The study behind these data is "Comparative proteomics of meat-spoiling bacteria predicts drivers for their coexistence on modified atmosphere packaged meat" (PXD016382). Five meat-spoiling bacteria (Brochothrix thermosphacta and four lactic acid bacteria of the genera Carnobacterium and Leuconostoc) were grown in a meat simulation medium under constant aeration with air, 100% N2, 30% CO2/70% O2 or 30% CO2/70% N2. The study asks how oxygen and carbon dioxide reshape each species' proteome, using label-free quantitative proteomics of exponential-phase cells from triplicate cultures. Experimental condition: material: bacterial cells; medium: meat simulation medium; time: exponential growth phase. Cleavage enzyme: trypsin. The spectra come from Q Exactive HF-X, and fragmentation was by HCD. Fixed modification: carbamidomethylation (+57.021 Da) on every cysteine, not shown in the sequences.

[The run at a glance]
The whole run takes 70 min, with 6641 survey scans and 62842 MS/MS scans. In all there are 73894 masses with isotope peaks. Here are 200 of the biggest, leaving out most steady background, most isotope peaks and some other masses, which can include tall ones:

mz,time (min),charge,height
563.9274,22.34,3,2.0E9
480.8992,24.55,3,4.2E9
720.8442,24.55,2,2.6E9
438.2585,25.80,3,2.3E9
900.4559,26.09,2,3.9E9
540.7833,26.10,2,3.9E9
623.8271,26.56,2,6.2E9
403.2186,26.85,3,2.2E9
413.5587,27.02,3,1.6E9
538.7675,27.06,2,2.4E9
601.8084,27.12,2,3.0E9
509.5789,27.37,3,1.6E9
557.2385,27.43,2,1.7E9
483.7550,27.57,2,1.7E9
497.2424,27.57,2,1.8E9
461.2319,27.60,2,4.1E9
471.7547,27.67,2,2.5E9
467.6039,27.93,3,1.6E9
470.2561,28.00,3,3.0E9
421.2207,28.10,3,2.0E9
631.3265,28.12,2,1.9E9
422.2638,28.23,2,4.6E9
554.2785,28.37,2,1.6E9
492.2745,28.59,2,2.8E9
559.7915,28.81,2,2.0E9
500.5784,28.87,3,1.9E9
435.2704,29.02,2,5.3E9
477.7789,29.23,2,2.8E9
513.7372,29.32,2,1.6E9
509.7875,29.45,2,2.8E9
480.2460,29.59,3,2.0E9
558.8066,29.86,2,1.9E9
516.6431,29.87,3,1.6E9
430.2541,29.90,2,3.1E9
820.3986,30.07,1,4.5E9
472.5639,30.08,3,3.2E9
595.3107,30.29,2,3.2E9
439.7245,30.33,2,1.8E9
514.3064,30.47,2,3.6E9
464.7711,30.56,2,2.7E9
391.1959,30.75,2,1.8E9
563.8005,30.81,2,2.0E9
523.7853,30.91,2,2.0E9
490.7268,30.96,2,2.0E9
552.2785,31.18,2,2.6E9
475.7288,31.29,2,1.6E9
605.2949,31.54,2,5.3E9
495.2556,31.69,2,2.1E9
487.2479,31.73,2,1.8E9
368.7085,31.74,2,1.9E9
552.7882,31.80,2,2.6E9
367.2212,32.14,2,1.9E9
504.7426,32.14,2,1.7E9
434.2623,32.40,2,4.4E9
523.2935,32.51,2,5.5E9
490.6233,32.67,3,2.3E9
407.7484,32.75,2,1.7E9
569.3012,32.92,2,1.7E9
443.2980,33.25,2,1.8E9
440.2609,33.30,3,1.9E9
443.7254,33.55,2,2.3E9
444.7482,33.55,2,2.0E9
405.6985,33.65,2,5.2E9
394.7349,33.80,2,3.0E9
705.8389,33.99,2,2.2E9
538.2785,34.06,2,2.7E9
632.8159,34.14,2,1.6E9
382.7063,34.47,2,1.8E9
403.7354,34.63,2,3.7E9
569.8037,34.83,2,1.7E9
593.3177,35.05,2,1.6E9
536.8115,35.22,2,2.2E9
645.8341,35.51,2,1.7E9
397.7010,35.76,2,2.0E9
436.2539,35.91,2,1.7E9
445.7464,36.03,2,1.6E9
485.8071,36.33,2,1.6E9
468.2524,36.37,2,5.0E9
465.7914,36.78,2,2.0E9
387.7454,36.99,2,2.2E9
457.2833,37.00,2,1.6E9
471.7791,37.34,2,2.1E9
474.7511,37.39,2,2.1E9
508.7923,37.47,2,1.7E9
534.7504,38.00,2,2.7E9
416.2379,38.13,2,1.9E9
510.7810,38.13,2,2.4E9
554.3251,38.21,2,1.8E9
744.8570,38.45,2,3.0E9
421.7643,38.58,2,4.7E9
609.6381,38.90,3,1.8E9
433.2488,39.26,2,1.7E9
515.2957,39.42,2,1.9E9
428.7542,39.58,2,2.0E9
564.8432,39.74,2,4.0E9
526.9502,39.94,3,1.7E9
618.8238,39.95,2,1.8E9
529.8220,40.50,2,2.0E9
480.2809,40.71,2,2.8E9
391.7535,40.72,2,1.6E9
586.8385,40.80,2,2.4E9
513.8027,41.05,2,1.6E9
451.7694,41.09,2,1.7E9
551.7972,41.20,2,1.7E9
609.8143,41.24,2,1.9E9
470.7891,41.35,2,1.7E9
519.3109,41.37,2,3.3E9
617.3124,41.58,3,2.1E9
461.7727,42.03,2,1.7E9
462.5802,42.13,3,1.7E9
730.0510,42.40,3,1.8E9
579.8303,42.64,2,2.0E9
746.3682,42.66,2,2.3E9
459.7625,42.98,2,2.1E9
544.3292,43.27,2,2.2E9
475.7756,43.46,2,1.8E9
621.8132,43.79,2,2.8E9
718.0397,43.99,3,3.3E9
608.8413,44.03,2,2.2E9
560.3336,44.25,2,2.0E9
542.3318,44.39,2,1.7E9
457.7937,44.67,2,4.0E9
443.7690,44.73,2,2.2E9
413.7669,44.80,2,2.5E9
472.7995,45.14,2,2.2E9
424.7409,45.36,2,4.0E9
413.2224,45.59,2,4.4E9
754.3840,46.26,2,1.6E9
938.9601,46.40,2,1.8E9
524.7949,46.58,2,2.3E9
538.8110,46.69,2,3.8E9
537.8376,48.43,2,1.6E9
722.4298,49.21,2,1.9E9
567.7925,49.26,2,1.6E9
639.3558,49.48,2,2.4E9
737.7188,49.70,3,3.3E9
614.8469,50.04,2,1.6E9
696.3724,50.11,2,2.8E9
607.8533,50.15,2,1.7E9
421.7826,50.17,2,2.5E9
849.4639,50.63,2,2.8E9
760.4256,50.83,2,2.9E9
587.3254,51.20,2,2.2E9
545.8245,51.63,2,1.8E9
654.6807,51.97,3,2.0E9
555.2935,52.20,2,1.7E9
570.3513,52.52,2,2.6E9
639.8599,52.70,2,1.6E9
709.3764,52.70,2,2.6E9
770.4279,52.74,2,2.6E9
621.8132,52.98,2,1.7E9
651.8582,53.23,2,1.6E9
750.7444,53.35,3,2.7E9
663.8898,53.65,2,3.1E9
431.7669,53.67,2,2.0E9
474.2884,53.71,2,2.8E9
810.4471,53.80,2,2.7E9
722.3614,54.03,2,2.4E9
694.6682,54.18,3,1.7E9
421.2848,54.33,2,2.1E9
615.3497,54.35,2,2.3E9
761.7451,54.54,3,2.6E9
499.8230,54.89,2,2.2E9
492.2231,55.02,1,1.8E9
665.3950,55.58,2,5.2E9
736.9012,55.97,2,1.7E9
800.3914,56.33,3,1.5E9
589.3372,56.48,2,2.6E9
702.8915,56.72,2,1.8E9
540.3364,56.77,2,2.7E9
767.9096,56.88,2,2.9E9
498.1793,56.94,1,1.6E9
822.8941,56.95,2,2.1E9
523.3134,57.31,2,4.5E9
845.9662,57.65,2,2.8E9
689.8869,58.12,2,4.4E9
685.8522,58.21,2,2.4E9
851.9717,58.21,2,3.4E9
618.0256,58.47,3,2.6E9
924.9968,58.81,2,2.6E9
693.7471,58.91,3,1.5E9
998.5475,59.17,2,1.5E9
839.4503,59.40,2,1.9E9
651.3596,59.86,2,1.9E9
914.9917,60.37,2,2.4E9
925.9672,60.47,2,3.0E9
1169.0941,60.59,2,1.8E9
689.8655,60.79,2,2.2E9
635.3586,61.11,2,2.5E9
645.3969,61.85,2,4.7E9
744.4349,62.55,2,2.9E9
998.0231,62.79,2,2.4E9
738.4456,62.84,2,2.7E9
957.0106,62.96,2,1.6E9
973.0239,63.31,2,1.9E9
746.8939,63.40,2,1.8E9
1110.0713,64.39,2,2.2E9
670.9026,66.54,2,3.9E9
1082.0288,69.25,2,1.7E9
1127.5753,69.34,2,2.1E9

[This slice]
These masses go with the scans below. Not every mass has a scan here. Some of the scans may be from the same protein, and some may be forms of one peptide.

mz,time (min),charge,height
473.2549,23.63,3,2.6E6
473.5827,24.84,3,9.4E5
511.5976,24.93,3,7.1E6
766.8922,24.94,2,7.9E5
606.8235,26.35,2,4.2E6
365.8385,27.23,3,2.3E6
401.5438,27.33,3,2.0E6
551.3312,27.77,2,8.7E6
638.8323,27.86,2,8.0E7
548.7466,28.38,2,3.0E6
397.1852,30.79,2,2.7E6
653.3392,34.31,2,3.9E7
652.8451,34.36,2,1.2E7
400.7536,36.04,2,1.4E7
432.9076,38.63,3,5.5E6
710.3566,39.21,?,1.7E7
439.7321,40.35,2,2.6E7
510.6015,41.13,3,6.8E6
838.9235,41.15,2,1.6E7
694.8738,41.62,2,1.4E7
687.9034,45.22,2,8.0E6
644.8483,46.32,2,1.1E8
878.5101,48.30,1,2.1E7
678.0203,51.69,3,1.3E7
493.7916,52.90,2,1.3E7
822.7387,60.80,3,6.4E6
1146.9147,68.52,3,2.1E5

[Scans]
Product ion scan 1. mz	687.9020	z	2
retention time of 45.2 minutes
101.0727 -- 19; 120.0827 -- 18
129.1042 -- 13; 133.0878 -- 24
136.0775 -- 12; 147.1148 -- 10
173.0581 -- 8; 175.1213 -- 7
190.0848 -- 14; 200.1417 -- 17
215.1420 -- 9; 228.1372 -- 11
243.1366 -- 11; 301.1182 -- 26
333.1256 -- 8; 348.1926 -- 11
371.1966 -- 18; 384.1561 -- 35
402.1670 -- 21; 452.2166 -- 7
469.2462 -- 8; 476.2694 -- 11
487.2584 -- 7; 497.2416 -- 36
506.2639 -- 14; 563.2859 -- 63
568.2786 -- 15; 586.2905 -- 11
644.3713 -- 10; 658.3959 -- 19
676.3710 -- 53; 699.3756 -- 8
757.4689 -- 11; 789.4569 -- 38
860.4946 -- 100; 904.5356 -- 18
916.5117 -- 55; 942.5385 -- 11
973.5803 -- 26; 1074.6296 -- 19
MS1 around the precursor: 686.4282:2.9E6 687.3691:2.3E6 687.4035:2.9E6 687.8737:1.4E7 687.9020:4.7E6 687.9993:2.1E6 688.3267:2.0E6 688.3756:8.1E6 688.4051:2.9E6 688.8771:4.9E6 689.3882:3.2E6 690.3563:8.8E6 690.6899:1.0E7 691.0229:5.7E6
Assignments: no ion series assigned
Proposed peptide: no reliable match

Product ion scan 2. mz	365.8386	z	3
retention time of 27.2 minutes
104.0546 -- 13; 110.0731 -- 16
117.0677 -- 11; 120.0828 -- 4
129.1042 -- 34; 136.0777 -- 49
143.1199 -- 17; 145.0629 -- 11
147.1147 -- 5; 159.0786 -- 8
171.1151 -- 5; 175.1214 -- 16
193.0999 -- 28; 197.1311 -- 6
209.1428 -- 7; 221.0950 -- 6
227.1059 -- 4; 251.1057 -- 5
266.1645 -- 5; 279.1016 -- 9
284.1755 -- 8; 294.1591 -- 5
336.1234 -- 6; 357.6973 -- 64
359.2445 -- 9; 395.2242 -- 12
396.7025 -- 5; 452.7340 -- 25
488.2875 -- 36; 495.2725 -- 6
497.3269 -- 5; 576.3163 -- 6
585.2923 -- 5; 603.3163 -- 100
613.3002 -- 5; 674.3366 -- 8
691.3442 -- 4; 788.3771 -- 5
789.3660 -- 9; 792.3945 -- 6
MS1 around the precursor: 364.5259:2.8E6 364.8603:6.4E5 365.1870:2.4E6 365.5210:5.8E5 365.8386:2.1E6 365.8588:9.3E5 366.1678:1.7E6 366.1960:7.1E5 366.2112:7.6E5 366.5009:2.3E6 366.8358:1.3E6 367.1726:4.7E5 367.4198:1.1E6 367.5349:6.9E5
Assignments:
110.0731 → immonium H
117.0677 → a2
120.0828 → immonium F
136.0777 → immonium Y
145.0629 → b2
147.1147 → y1
284.1755 → y2
788.3771 → y7
Proposed peptide: SGYDANGFHK 0.90

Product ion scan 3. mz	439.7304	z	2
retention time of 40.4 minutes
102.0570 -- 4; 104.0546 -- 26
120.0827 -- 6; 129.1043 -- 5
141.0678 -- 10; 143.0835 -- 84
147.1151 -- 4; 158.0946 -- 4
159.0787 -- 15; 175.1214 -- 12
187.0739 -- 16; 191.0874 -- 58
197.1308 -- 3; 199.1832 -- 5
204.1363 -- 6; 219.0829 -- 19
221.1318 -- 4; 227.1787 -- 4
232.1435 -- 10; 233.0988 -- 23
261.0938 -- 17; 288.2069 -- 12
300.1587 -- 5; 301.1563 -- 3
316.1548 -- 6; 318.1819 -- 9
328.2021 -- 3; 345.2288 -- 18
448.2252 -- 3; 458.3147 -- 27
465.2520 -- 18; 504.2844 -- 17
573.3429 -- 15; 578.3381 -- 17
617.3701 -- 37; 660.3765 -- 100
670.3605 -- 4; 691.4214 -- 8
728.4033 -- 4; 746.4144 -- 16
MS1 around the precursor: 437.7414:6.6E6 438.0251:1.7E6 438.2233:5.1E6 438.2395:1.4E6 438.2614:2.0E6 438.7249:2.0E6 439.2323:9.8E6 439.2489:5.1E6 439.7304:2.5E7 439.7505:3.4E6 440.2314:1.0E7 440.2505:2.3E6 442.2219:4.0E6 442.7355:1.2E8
Assignments:
104.0546 → immonium M
158.0946 → y1-NH3
175.1214 → y1
191.0874 → a2
199.1832 → int II-CO
219.0829 → b2
227.1787 → int II
232.1435 → y2
316.1548 → int SDI
328.2021 → y3-NH3
345.2288 → y3
458.3147 → y4
573.3429 → y5
660.3765 → y6
Proposed peptide: SMSDIIGR 0.99
Further peaks fit a co-eluting peptide: GEILFNGK (2+), giving y1 147.1151, b2 187.0739, y2 204.1363, b3 300.1587, y3 318.1819, y4 465.2520, y5 578.3381, y6 691.4214

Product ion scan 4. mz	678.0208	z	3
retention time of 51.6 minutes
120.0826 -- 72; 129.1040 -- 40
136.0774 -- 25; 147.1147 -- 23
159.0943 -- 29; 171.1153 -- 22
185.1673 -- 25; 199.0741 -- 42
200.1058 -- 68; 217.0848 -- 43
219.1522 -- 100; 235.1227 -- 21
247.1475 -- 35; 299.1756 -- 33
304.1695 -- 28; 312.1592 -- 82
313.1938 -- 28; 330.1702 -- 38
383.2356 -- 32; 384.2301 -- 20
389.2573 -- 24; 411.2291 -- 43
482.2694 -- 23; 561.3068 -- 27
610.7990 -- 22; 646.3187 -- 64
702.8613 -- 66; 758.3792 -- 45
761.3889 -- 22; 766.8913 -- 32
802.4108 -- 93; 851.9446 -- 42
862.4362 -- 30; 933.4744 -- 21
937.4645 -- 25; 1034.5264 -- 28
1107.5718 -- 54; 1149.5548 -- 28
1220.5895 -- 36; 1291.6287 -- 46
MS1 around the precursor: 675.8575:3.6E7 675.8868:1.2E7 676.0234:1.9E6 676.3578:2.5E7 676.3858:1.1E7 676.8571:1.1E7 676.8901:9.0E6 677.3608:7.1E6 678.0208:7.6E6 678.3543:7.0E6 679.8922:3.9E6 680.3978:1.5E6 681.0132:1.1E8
Assignments:
129.1040 → y1-H2O
147.1147 → y1
171.1153 → int VA
199.0741 → b2-H2O
200.1058 → int AQ
217.0848 → b2
299.1756 → int VAQ
312.1592 → b3-H2O
313.1938 → int AQI
330.1702 → b3
384.2301 → int AQIA
389.2573 → y3
411.2291 → b4-H2O
482.2694 → b5-H2O
561.3068 → y5
610.7990 → y12++
646.3187 → y13++
702.8613 → y14++
758.3792 → y15-NH3++
761.3889 → y7
766.8913 → y15++
802.4108 → y16++
851.9446 → y17++
862.4362 → y8
933.4744 → y9
1034.5264 → y10
1149.5548 → y11
1220.5895 → y12
1291.6287 → y13
Proposed peptide: ESIVAQIAADTATAEGDKNK 0.99

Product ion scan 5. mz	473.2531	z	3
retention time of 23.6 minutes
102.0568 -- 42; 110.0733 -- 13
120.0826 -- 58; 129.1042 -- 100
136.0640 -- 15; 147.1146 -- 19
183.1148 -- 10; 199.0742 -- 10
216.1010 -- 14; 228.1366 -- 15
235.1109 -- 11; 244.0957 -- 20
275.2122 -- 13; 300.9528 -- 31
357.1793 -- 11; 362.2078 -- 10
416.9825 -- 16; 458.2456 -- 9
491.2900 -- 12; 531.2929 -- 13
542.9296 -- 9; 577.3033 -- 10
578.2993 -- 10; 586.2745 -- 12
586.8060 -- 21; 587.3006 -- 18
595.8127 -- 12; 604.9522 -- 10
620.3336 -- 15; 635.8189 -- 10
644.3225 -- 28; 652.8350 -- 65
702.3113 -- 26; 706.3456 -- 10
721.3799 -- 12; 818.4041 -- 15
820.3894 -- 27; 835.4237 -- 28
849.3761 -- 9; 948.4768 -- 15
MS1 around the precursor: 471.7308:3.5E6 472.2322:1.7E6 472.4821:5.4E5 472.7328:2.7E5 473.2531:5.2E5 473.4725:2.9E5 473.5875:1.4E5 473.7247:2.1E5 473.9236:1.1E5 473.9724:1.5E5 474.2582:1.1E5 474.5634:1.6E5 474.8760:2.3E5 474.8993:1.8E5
Assignments:
102.0568 → immonium E
129.1042 → y1-H2O
147.1146 → y1
228.1366 → b2
357.1793 → b3
362.2078 → y3
531.2929 → y9++
577.3033 → y5
586.8060 → y10-H2O++
587.3006 → y10-NH3++
595.8127 → y10++
644.3225 → y11-NH3++
652.8350 → y11++
706.3456 → y6
820.3894 → y7
948.4768 → y8
Proposed peptide: INELKNESQNTK 0.99

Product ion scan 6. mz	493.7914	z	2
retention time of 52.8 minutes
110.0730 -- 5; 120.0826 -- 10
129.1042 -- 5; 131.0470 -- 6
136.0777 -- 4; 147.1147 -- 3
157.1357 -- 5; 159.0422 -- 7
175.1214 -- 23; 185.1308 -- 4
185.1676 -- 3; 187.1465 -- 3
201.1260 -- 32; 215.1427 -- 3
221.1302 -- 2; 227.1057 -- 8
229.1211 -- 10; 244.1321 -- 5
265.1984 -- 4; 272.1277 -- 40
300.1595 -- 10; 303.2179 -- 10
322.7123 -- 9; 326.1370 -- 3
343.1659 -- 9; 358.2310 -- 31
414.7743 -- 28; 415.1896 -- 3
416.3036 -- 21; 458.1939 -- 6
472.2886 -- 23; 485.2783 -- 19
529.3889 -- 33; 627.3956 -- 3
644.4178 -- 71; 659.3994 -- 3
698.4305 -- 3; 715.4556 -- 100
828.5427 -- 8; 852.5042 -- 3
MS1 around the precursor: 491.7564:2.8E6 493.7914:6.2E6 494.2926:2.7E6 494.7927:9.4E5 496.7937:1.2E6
Assignments:
175.1214 → y1
265.1984 → y4++
322.7123 → y5++
326.1370 → b3-NH3
343.1659 → b3
416.3036 → y3
458.1939 → b4
485.2783 → parent-NH3++
529.3889 → y4
627.3956 → y5-NH3
644.4178 → y5
Proposed peptide: VDQDIKIR 0.90

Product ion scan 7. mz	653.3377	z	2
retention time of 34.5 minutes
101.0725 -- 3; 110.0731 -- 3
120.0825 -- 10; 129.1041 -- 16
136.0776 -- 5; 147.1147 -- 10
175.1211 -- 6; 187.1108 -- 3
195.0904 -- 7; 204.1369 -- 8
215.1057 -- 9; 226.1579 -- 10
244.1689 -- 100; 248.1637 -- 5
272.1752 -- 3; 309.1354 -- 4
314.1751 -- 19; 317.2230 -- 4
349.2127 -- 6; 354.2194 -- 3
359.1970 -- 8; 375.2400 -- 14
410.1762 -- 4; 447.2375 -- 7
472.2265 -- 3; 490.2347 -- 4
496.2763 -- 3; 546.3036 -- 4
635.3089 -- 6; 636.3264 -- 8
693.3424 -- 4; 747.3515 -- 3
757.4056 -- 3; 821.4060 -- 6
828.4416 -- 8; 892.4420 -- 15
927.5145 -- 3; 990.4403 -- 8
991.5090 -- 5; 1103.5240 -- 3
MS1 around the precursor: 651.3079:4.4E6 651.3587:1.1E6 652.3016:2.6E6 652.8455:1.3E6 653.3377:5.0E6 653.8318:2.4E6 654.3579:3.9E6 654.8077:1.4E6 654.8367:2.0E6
Assignments:
101.0725 → immonium Q
175.1211 → y1
187.1108 → a2
215.1057 → b2
314.1751 → b3
447.2375 → y4
546.3036 → y5
693.3424 → y6
757.4056 → y7-CH4SO
821.4060 → y7
828.4416 → y8-CH4SO
892.4420 → y8
927.5145 → y9-CH4SO
991.5090 → y9
Proposed peptide: VDVVAQM[Oxidation]VSANR isolated at M+1 0.90

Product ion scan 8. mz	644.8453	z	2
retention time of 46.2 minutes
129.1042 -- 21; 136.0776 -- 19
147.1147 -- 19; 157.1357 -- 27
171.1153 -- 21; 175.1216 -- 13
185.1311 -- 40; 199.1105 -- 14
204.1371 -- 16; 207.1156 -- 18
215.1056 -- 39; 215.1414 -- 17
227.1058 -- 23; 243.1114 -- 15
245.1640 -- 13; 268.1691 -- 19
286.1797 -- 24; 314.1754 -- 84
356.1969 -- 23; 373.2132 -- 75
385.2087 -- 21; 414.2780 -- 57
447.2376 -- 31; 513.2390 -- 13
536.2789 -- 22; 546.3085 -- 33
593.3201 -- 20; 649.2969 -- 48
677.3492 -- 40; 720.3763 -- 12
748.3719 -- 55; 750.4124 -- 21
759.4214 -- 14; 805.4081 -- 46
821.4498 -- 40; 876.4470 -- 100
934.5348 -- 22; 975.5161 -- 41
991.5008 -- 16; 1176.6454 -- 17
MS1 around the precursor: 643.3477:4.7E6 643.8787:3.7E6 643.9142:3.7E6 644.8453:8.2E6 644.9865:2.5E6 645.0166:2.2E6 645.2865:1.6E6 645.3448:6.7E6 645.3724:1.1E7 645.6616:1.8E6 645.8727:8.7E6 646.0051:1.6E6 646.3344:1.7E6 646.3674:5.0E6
Assignments:
175.1216 → y1
215.1056 → b2
286.1797 → a3
314.1754 → b3
447.2376 → y4
546.3085 → y5
677.3492 → y6
805.4081 → y7
876.4470 → y8
975.5161 → y9
Proposed peptide: VDVVAQMVSANR 0.99
Further peaks fit a co-eluting peptide: LGGQLATLYPEK (2+), giving y1 147.1147, b2 171.1153, b4 356.1969, y3 373.2132, y4 536.2789, y6 750.4124, y7 821.4498, y8 934.5348, y11 1176.6454

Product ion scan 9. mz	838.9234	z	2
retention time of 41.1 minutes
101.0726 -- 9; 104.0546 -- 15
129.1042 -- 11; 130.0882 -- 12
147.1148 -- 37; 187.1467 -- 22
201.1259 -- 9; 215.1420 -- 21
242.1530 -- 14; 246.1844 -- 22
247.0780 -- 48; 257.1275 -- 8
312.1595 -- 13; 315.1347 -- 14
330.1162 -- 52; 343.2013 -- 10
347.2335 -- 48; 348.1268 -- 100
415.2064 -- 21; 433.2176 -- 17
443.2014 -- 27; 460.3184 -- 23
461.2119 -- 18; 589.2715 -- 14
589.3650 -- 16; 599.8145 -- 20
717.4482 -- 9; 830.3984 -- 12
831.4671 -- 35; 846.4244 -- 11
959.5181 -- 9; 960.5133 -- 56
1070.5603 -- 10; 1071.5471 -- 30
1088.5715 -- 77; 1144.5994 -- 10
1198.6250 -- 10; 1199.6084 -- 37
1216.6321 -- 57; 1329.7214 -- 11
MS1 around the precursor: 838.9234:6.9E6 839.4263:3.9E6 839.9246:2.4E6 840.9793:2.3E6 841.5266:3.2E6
Assignments:
101.0726 → immonium Q
104.0546 → immonium M
129.1042 → y1-H2O
130.0882 → y1-NH3
147.1148 → y1
187.1467 → int TL-CO
201.1259 → int TV
215.1420 → int TL
242.1530 → int LQ
246.1844 → y2
247.0780 → b2
257.1275 → int QQ
330.1162 → b3-H2O
343.2013 → int TLQ
347.2335 → y3
348.1268 → b3
433.2176 → a4
443.2014 → b4-H2O
460.3184 → y4
461.2119 → b4
589.2715 → b5
589.3650 → y5
599.8145 → y10-H2O++
831.4671 → y7
960.5133 → y8
1070.5603 → y9-H2O
1071.5471 → y9-NH3
1088.5715 → y9
1198.6250 → y10-H2O
1199.6084 → y10-NH3
1216.6321 → y10
1329.7214 → y11
Proposed peptide: MDTLQQENQELTVK 0.99

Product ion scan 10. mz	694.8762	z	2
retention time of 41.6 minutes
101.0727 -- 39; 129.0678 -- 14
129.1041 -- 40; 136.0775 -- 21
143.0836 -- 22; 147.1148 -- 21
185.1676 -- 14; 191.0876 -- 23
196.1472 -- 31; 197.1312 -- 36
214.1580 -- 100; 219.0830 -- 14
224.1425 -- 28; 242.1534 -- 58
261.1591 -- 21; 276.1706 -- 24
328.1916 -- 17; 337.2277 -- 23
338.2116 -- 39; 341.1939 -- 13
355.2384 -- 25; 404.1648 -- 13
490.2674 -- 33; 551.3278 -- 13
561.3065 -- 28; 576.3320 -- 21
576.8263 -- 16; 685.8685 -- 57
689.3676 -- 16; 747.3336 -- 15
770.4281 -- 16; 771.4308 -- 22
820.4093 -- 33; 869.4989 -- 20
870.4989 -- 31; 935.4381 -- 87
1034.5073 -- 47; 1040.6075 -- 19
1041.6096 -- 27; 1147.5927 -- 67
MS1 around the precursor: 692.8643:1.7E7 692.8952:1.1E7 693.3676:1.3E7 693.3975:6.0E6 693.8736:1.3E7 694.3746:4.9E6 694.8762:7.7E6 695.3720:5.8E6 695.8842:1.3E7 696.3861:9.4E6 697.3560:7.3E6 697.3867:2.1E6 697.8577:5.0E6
Assignments:
101.0727 → a1
129.1041 → y1-H2O
147.1148 → y1
214.1580 → a2
224.1425 → b2-H2O
242.1534 → b2
261.1591 → y2
328.1916 → int LVD
337.2277 → b3-H2O
338.2116 → b3-NH3
355.2384 → b3
490.2674 → y4
551.3278 → b5-H2O
561.3065 → y5
685.8685 → parent-H2O++
689.3676 → y6
820.4093 → y7
935.4381 → y8
1034.5073 → y9
1147.5927 → y10
Proposed peptide: QILVDMQATQNK 0.99

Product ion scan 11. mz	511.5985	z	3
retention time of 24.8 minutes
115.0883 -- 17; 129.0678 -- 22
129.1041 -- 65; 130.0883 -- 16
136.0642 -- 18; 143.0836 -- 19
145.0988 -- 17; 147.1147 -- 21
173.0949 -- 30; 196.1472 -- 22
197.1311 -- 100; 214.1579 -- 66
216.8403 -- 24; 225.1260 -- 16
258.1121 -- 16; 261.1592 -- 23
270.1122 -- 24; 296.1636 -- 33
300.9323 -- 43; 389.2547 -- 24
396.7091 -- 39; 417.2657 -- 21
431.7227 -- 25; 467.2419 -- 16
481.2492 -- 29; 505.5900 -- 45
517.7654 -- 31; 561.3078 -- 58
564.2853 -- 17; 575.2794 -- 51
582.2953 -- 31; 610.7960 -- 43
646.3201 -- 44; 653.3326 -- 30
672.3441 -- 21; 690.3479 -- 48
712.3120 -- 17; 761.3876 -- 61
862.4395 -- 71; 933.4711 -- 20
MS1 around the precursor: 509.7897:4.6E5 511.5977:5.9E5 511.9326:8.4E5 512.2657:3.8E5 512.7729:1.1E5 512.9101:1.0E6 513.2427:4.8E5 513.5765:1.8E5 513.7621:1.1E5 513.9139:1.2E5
Compared with scan 4, the neutral mass is about 499.27 Da lighter. The peaks in common include scan 4's y1, y3, y5, y7, y8, y9, y12++ and y13++.
Assignments:
115.0883 → int AA-CO
129.1041 → y1-H2O
130.0883 → y1-NH3
143.0836 → int AA
145.0988 → int TA-CO
147.1147 → y1
173.0949 → int TA
214.1579 → a2
225.1260 → b2-NH3
258.1121 → int AAD
261.1592 → y2
296.1636 → b3-NH3
389.2547 → y3
431.7227 → y8++
467.2419 → y9++
481.2492 → b5-H2O
505.5900 → parent-H2O+++
517.7654 → y10++
561.3078 → y5
575.2794 → y11++
582.2953 → b6-H2O
610.7960 → y12++
646.3201 → y13++
653.3326 → b7-H2O
672.3441 → y6-H2O
690.3479 → y6
761.3876 → y7
862.4395 → y8
933.4711 → y9
Proposed peptide: QIAADTATAEGDKNK 0.99

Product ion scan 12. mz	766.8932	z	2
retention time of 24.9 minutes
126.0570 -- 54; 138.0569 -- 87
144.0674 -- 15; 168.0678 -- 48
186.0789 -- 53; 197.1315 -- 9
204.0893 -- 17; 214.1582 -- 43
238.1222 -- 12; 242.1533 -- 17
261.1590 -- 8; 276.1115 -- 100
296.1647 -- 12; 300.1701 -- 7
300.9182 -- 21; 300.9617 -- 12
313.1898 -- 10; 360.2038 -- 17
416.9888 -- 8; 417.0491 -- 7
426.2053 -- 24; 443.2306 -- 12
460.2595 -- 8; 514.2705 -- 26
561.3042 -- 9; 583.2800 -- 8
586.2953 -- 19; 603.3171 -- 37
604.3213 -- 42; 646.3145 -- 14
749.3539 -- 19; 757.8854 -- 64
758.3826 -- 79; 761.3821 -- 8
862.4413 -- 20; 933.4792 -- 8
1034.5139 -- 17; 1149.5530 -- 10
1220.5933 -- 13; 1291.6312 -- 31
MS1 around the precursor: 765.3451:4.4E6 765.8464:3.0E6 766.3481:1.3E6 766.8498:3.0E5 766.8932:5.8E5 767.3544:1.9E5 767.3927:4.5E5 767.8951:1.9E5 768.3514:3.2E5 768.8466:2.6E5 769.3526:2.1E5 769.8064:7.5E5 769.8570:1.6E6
Same neutral mass as scan 11, at another charge and at about the same time. Recurring here: scan 11's y2, y5, y7, y8, y9 and y13++.
Assignments:
214.1582 → a2
242.1533 → b2
261.1590 → y2
296.1647 → b3-NH3
313.1898 → b3
561.3042 → y5
583.2800 → b6-NH3
646.3145 → y13++
757.8854 → parent-H2O++
758.3826 → parent-NH3++
761.3821 → y7
862.4413 → y8
933.4792 → y9
1034.5139 → y10
1149.5530 → y11
1220.5933 → y12
1291.6312 → y13
Proposed peptide: QIAADTATAEGDKNK 0.99

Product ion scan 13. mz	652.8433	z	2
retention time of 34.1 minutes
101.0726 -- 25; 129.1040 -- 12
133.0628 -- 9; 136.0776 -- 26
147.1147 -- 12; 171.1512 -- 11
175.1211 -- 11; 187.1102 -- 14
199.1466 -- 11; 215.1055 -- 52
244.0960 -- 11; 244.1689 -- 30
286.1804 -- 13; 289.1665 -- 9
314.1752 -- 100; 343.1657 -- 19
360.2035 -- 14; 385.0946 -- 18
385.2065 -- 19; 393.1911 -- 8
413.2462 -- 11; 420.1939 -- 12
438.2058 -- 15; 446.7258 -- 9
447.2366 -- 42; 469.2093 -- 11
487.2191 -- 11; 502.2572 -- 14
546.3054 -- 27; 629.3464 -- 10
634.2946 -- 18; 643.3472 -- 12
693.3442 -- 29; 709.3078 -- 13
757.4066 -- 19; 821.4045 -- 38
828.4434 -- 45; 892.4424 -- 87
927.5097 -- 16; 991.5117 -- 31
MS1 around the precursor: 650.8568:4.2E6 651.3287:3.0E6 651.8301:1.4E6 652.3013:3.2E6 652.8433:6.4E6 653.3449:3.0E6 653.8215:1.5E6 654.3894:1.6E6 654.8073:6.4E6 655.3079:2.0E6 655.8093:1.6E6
Compared with scan 8, this peptide measures about 16.00 Da heavier. Shared peaks include scan 8's b2, b3, y1, y4 and y5. Moved by the same mass: that scan's y6 to 693.3442, y7 to 821.4045, y8 to 892.4424, y9 to 991.5117.
Assignments:
101.0726 → immonium Q
171.1512 → int VV-CO
175.1211 → y1
187.1102 → a2
199.1466 → int VV
215.1055 → b2
286.1804 → a3
289.1665 → y2
314.1752 → b3
360.2035 → y3
413.2462 → b4
446.7258 → y8++
447.2366 → y4
546.3054 → y5
629.3464 → y6-CH4SO
693.3442 → y6
757.4066 → y7-CH4SO
821.4045 → y7
828.4434 → y8-CH4SO
892.4424 → y8
927.5097 → y9-CH4SO
991.5117 → y9
Proposed peptide: VDVVAQM[Oxidation]VSANR 0.99

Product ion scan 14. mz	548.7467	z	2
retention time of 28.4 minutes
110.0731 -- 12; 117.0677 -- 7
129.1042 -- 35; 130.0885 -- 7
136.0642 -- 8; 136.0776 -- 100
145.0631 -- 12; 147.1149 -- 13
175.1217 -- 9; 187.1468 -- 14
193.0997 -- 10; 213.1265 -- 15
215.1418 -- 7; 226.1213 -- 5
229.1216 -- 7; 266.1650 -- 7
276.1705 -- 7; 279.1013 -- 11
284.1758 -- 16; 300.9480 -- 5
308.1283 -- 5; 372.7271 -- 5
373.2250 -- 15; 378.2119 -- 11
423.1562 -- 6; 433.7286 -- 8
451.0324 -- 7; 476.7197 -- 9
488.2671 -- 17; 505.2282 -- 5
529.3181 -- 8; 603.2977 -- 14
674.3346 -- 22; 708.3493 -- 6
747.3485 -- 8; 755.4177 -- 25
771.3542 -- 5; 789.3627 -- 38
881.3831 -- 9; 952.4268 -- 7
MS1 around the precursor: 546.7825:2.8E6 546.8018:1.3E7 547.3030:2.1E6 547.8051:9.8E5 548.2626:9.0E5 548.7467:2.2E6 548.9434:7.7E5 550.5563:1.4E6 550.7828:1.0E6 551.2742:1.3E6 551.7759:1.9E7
Compared with scan 2, this peptide measures about 0.98 Da heavier. Shared peaks include that scan's b2, y1 and y2. Moved by the same mass: scan 2's y7 to 789.3627.
Assignments:
110.0731 → immonium H
117.0677 → a2
129.1042 → y1-H2O
130.0885 → y1-NH3
136.0776 → immonium Y
145.0631 → b2
147.1149 → y1
266.1650 → y2-H2O
279.1013 → int YD
284.1758 → y2
308.1283 → b3
423.1562 → b4
476.7197 → y8++
488.2671 → y4
505.2282 → y9++
603.2977 → y5
674.3346 → y6
771.3542 → y7-H2O
789.3627 → y7
952.4268 → y8
Proposed peptide: SGYDAN[Deamidated]GFHK 0.99

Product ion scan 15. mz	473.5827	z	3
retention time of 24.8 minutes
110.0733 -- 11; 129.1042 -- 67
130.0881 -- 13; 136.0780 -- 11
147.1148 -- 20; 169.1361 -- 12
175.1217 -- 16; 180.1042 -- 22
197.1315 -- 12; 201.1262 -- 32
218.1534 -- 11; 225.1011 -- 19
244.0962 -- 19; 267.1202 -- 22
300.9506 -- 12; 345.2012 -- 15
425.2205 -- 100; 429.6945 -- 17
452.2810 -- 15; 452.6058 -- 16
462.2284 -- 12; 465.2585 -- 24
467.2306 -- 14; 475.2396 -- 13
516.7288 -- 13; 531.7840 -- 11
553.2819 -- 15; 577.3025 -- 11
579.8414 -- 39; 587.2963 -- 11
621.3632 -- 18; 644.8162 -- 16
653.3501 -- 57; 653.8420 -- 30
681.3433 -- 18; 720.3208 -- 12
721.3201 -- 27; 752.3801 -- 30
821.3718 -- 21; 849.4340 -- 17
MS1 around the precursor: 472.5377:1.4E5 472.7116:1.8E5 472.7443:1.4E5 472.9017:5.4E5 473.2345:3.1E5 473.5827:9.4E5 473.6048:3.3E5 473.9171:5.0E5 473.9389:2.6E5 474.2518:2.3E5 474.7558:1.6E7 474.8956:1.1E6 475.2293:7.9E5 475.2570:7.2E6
Compared with scan 5, the neutral mass is about 0.99 Da heavier. Recurring here: scan 5's y1 and y5. Moved by the same mass, divided by the ion's charge: that scan's y7 to 821.3718, y9++ to 531.7840.
Assignments:
129.1042 → y1-H2O
130.0881 → y1-NH3
147.1148 → y1
475.2396 → y8++
531.7840 → y9++
577.3025 → y5
587.2963 → y10-H2O++
644.8162 → y11-NH3++
821.3718 → y7
Proposed peptide: INELKN[Deamidated]ESQNTK 0.85

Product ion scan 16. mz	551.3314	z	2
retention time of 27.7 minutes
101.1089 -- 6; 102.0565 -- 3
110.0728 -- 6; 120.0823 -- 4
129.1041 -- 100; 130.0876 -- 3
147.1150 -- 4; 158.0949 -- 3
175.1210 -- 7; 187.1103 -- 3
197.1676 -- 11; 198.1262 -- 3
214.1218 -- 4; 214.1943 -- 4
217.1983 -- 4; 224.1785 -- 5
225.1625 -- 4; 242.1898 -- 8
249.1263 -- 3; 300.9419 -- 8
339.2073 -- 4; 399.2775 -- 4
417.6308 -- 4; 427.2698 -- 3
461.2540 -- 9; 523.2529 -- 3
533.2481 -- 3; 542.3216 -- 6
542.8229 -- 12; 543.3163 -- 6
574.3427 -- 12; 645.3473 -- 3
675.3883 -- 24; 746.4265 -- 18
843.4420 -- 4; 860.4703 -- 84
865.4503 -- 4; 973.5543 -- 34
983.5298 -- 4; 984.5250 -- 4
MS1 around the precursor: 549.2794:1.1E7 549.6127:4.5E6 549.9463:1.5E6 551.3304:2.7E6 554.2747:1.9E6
Assignments:
101.1089 → a1
158.0949 → y1-NH3
175.1210 → y1
214.1943 → a2
224.1785 → b2-H2O
225.1625 → b2-NH3
242.1898 → b2
339.2073 → b3-NH3
399.2775 → a4
427.2698 → b4
461.2540 → y4
542.3216 → parent-H2O++
574.3427 → y5
675.3883 → y6
746.4265 → y7
843.4420 → y8-NH3
860.4703 → y8
973.5543 → y9
Proposed peptide: KINATITNAR 0.99

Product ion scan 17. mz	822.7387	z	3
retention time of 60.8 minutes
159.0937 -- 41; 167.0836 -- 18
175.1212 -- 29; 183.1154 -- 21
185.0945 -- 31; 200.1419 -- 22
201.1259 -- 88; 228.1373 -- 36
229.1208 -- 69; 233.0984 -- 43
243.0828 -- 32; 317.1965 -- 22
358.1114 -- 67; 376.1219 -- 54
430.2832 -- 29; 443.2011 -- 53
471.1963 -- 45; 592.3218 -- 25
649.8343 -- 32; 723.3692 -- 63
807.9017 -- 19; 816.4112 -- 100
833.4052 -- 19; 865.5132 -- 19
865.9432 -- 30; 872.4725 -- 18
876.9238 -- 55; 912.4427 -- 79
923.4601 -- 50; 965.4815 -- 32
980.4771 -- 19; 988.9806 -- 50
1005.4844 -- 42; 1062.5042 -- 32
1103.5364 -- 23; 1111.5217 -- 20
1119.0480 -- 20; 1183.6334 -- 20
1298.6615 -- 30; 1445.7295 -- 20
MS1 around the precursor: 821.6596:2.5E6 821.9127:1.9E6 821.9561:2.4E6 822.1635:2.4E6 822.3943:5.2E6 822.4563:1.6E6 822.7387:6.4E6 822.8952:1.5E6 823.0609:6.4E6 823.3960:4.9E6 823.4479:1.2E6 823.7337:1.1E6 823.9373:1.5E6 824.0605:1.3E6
Assignments:
159.0937 → immonium W
175.1212 → y1
201.1259 → a2
229.1208 → b2
833.4052 → y15++
876.9238 → y16++
912.4427 → y17++
965.4815 → y9
1005.4844 → y18++
1062.5042 → y19++
1119.0480 → y20++
Proposed peptide: EVLNWASSFLESHGLEGYAAER isolated at M+1 0.90

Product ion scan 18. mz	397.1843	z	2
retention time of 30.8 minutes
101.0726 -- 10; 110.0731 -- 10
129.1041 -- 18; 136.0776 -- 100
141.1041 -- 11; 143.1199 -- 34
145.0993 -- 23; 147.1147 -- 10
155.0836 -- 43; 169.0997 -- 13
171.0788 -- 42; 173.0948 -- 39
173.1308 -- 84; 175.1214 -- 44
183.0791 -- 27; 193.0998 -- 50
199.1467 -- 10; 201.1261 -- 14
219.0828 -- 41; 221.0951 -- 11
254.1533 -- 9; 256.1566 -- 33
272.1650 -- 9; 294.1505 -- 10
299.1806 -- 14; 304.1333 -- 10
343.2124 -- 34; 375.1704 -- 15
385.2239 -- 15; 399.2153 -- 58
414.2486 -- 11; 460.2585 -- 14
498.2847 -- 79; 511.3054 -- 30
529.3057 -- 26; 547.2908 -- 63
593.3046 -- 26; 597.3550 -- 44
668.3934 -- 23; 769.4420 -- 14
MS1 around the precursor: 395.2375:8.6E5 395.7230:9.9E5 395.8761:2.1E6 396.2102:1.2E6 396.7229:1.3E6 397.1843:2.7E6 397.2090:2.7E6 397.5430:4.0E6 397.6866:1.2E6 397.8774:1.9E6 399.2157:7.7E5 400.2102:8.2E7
Assignments:
175.1214 → y1
219.0828 → a2
385.2239 → y3-H2O
460.2585 → y4
547.2908 → y5
Proposed peptide: DMSGLDR 0.95

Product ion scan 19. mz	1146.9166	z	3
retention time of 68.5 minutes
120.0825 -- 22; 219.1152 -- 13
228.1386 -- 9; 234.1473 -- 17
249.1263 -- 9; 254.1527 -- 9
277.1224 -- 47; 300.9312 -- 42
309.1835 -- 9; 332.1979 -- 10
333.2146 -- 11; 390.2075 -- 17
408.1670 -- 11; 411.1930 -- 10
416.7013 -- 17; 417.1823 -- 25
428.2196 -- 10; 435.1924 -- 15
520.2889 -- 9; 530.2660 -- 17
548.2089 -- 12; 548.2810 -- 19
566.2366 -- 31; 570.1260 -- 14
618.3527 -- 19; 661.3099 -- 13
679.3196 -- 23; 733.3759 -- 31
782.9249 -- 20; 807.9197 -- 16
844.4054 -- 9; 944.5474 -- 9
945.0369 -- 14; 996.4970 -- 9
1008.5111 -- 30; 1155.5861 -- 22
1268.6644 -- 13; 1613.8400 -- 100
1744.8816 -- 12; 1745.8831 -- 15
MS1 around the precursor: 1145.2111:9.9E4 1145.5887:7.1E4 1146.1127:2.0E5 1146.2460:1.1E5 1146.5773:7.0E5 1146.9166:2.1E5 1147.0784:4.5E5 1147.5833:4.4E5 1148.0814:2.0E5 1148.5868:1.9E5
Assignments: no ion series assigned
Proposed peptide: none found

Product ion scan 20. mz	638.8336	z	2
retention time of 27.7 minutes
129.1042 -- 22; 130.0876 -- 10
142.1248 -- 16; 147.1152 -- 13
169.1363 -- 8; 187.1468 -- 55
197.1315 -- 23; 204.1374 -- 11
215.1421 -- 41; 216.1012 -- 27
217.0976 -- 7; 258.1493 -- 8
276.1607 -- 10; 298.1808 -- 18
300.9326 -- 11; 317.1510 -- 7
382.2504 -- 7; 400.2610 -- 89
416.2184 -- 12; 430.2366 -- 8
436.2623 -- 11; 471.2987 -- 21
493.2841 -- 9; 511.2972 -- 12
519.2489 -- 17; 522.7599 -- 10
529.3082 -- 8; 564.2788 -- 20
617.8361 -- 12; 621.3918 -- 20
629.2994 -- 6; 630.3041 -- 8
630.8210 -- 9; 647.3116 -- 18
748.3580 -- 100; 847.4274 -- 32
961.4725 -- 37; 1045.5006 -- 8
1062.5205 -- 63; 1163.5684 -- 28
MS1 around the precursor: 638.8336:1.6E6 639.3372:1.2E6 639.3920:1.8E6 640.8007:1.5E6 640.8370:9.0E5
Assignments:
129.1042 → y1-H2O
130.0876 → y1-NH3
147.1152 → y1
187.1468 → a2
197.1315 → b2-H2O
215.1421 → b2
216.1012 → int TN
258.1493 → y2-H2O
276.1607 → y2
298.1808 → b3-H2O
317.1510 → int TTN
416.2184 → int TTNV
430.2366 → b4
511.2972 → b5-H2O
519.2489 → y4
522.7599 → y9-H2O++
529.3082 → b5
629.2994 → y5-H2O
647.3116 → y5
748.3580 → y6
847.4274 → y7
961.4725 → y8
1045.5006 → y9-NH3
1062.5205 → y9
1163.5684 → y10
Proposed peptide: ITTNVTQNEEK 0.99

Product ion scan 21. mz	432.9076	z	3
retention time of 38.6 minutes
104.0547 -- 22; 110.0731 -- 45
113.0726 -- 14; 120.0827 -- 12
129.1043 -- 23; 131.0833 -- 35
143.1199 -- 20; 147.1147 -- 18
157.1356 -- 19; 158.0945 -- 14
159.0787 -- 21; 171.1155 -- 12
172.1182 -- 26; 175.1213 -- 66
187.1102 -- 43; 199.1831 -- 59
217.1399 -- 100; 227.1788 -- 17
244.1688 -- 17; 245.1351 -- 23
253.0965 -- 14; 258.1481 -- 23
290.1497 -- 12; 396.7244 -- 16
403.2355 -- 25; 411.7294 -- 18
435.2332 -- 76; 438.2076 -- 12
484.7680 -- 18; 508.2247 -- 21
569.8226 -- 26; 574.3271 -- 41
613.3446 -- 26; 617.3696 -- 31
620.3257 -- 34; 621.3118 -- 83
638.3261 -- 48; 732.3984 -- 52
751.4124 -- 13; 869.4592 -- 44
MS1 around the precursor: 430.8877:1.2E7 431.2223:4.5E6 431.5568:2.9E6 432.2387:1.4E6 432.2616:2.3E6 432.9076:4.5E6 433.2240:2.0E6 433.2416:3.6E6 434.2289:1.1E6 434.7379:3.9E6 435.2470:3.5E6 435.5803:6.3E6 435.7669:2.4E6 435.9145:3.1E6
Assignments:
110.0731 → immonium H
131.0833 → a2
158.0945 → y1-NH3
159.0787 → b2
175.1213 → y1
258.1481 → int SGL
290.1497 → y2
403.2355 → y3
435.2332 → y7++
484.7680 → y8++
569.8226 → y10++
613.3446 → y11++
617.3696 → y5
732.3984 → y6
869.4592 → y7
Proposed peptide: ASGLVHDTIIDR 0.99

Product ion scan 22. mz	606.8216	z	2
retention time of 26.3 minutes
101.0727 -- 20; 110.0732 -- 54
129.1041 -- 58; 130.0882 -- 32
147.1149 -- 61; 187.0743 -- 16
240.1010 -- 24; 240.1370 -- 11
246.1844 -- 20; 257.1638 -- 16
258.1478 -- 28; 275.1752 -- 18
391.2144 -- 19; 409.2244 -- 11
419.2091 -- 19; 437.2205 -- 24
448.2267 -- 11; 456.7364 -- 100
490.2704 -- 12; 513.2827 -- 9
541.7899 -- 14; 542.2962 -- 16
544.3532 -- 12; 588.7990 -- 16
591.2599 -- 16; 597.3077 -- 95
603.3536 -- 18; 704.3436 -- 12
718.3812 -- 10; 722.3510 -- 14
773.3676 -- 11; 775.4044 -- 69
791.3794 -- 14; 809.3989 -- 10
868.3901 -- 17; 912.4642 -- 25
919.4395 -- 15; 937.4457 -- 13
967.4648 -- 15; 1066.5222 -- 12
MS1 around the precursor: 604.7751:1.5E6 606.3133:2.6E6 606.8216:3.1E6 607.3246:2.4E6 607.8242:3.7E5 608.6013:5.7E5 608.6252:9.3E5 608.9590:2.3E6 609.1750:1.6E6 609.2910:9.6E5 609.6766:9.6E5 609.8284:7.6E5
Assignments:
101.0727 → immonium Q
129.1041 → y1-H2O
130.0882 → y1-NH3
147.1149 → y1
240.1010 → b2
246.1844 → y2
542.2962 → y10-H2O++
544.3532 → y5
868.3901 → b8
967.4648 → b9
1066.5222 → b10
Proposed peptide: [Gln->pyro-Glu]-QQADDKAQVVK 0.99

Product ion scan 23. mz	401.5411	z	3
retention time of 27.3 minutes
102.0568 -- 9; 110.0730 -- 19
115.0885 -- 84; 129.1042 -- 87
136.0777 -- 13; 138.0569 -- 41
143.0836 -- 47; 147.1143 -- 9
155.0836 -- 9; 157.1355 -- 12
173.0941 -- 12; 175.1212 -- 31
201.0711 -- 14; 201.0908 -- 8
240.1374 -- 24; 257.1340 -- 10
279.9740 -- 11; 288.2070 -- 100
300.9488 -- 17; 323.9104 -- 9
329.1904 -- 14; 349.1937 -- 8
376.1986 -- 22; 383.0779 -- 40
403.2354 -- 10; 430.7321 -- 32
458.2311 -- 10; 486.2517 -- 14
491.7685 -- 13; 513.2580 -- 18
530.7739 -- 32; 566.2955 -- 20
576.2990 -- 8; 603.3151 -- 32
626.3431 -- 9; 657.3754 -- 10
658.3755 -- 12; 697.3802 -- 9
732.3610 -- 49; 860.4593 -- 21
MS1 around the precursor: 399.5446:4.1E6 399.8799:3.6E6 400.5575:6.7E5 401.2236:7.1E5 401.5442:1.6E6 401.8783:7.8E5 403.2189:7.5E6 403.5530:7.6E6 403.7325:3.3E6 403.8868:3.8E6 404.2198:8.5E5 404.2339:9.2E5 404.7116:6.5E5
Assignments:
102.0568 → immonium E
115.0885 → a2
143.0836 → b2
173.0941 → int AE-CO
175.1212 → y1
201.0908 → int AE
288.2070 → y2
403.2354 → y3
430.7321 → y7++
458.2311 → int AEKE
486.2517 → y8-H2O++
530.7739 → y9++
566.2955 → y10++
603.3151 → y5
732.3610 → y6
860.4593 → y7
Proposed peptide: AAAEKEAEDLR 0.90

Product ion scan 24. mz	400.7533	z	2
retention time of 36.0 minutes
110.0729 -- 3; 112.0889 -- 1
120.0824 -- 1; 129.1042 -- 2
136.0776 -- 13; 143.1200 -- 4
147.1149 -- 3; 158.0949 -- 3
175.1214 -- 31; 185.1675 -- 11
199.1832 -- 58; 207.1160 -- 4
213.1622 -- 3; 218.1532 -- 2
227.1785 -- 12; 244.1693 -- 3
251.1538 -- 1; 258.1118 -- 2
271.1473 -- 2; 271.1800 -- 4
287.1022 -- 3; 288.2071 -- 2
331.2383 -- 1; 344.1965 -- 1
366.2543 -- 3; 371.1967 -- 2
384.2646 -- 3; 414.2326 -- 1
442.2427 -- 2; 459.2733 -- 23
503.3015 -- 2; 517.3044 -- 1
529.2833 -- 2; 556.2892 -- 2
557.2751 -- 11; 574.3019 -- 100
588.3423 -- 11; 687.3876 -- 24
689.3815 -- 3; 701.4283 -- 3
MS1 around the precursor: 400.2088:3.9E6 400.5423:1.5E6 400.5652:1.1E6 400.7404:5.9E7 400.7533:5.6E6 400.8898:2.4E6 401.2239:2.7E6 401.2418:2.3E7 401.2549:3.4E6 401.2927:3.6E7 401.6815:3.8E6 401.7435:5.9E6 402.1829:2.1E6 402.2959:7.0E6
Assignments:
129.1042 → y1-H2O
147.1149 → y1
185.1675 → a2
213.1622 → b2
218.1532 → y2
331.2383 → y3
517.3044 → y5
588.3423 → y6
701.4283 → y7
Proposed peptide: VLAADLAK 0.90

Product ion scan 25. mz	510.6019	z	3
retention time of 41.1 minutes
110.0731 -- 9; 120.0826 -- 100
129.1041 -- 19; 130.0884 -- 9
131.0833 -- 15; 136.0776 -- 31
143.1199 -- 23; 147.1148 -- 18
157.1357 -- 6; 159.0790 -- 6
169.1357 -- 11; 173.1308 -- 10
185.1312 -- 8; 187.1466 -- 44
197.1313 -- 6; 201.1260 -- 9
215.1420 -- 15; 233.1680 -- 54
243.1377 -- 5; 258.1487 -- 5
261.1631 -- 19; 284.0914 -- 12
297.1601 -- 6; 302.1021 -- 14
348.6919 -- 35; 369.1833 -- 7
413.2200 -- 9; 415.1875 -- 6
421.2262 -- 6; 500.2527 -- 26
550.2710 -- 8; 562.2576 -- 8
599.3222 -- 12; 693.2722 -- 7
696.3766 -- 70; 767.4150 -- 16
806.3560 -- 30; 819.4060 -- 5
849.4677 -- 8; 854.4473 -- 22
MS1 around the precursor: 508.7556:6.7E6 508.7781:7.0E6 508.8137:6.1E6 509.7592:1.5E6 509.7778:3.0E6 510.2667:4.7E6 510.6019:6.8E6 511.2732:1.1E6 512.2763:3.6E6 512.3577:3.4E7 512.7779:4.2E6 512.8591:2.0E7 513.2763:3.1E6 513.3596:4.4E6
Assignments:
110.0731 → immonium H
120.0826 → immonium F
129.1041 → y1-H2O
130.0884 → y1-NH3
131.0833 → int SA-CO
147.1148 → y1
159.0790 → int SA
169.1357 → int PV-CO
173.1308 → int LS-CO
197.1313 → int PV
201.1260 → int LS
215.1420 → int LE-CO
233.1680 → a2
243.1377 → int LE
258.1487 → y2-H2O
261.1631 → b2
284.0914 → int EGD-H2O
302.1021 → int EGD
348.6919 → y6++
413.2200 → y3
415.1875 → int LEGD
421.2262 → int PVSH
500.2527 → y4
550.2710 → int PVSHE
562.2576 → b5
599.3222 → y5
696.3766 → y6
767.4150 → y7
854.4473 → y8
Proposed peptide: FLEGDLSAPVSHEK isolated at M+1 0.99

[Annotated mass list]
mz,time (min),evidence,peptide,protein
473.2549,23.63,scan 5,INELKNESQNTK,Peptidoglycan DD-metalloendopeptidase family protein (A0AAW9JQR9)
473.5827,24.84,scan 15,INELKN[Deamidated]ESQNTK,Peptidoglycan DD-metalloendopeptidase family protein (A0AAW9JQR9)
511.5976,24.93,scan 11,QIAADTATAEGDKNK,Peptidoglycan DD-metalloendopeptidase family protein (A0AAW9JQR9)
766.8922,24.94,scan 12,QIAADTATAEGDKNK,Peptidoglycan DD-metalloendopeptidase family protein (A0AAW9JQR9)
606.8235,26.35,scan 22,[Gln->pyro-Glu]-QQADDKAQVVK,Peptidoglycan DD-metalloendopeptidase family protein (A0AAW9JQR9)
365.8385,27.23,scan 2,SGYDANGFHK,Peptidoglycan DD-metalloendopeptidase family protein (A0AAW9JQR9)
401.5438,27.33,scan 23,AAAEKEAEDLR,Peptidoglycan DD-metalloendopeptidase family protein (A0AAW9JQR9)
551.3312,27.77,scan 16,KINATITNAR,DNA-3-methyladenine glycosylase I (A0AAW9JWG4)
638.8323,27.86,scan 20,ITTNVTQNEEK,Peptidoglycan DD-metalloendopeptidase family protein (A0AAW9JQR9)
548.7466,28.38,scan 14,SGYDAN[Deamidated]GFHK,Peptidoglycan DD-metalloendopeptidase family protein (A0AAW9JQR9)
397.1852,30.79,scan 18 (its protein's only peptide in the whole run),DMSGLDR,prmC (rests on one peptide)
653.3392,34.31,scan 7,VDVVAQM[Oxidation]VSANR isolated at M+1,Peptidoglycan DD-metalloendopeptidase family protein (A0AAW9JQR9)
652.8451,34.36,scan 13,VDVVAQM[Oxidation]VSANR,Peptidoglycan DD-metalloendopeptidase family protein (A0AAW9JQR9)
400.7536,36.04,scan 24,VLAADLAK,Peptidoglycan DD-metalloendopeptidase family protein (A0AAW9JQR9)
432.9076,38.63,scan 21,ASGLVHDTIIDR,DNA-3-methyladenine glycosylase I (A0AAW9JWG4)
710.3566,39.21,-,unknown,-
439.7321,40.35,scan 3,SMSDIIGR,Peptidoglycan DD-metalloendopeptidase family protein (A0AAW9JQR9)
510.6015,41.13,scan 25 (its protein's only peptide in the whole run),FLEGDLSAPVSHEK isolated at M+1,prmC (rests on one peptide)
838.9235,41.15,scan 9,MDTLQQENQELTVK,Peptidoglycan DD-metalloendopeptidase family protein (A0AAW9JQR9)
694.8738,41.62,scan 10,QILVDMQATQNK,Peptidoglycan DD-metalloendopeptidase family protein (A0AAW9JQR9)
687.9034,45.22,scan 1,unknown,-
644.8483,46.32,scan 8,VDVVAQMVSANR,Peptidoglycan DD-metalloendopeptidase family protein (A0AAW9JQR9)
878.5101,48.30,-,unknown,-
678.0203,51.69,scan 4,ESIVAQIAADTATAEGDKNK,Peptidoglycan DD-metalloendopeptidase family protein (A0AAW9JQR9)
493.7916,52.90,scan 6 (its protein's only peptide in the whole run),VDQDIKIR,Helix-turn-helix domain-containing protein (A0AB35FZ01) (rests on one peptide)
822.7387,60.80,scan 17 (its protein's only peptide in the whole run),EVLNWASSFLESHGLEGYAAER isolated at M+1,prmC (rests on one peptide)
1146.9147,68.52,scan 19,unknown,-

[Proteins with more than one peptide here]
- Scans 2, 3, 4, 5, 7, 8, 9, 10, 11, 12, 13, 14, 15, 20, 22, 23 and 24: 12 peptides of Peptidoglycan DD-metalloendopeptidase family protein (RAK27_03145, A0AAW9JQR9). These scans cover residues 41-52, 58-68, 71-96, 129-148, 153-163, 177-184, 197-216, 222-232 and 306-315 of its 422 residues.
- Scans 16 and 21: 2 peptides of DNA-3-methyladenine glycosylase I (RAK27_14895, A0AAW9JWG4). These scans cover residues 88-97 and 165-176 of its 176 residues.
- Scans 17, 18 and 25: 3 peptides of Release factor glutamine methyltransferase (prmC, A0AAW9JL62). These scans cover residues 9-30, 168-181 and 270-276 of its 283 residues.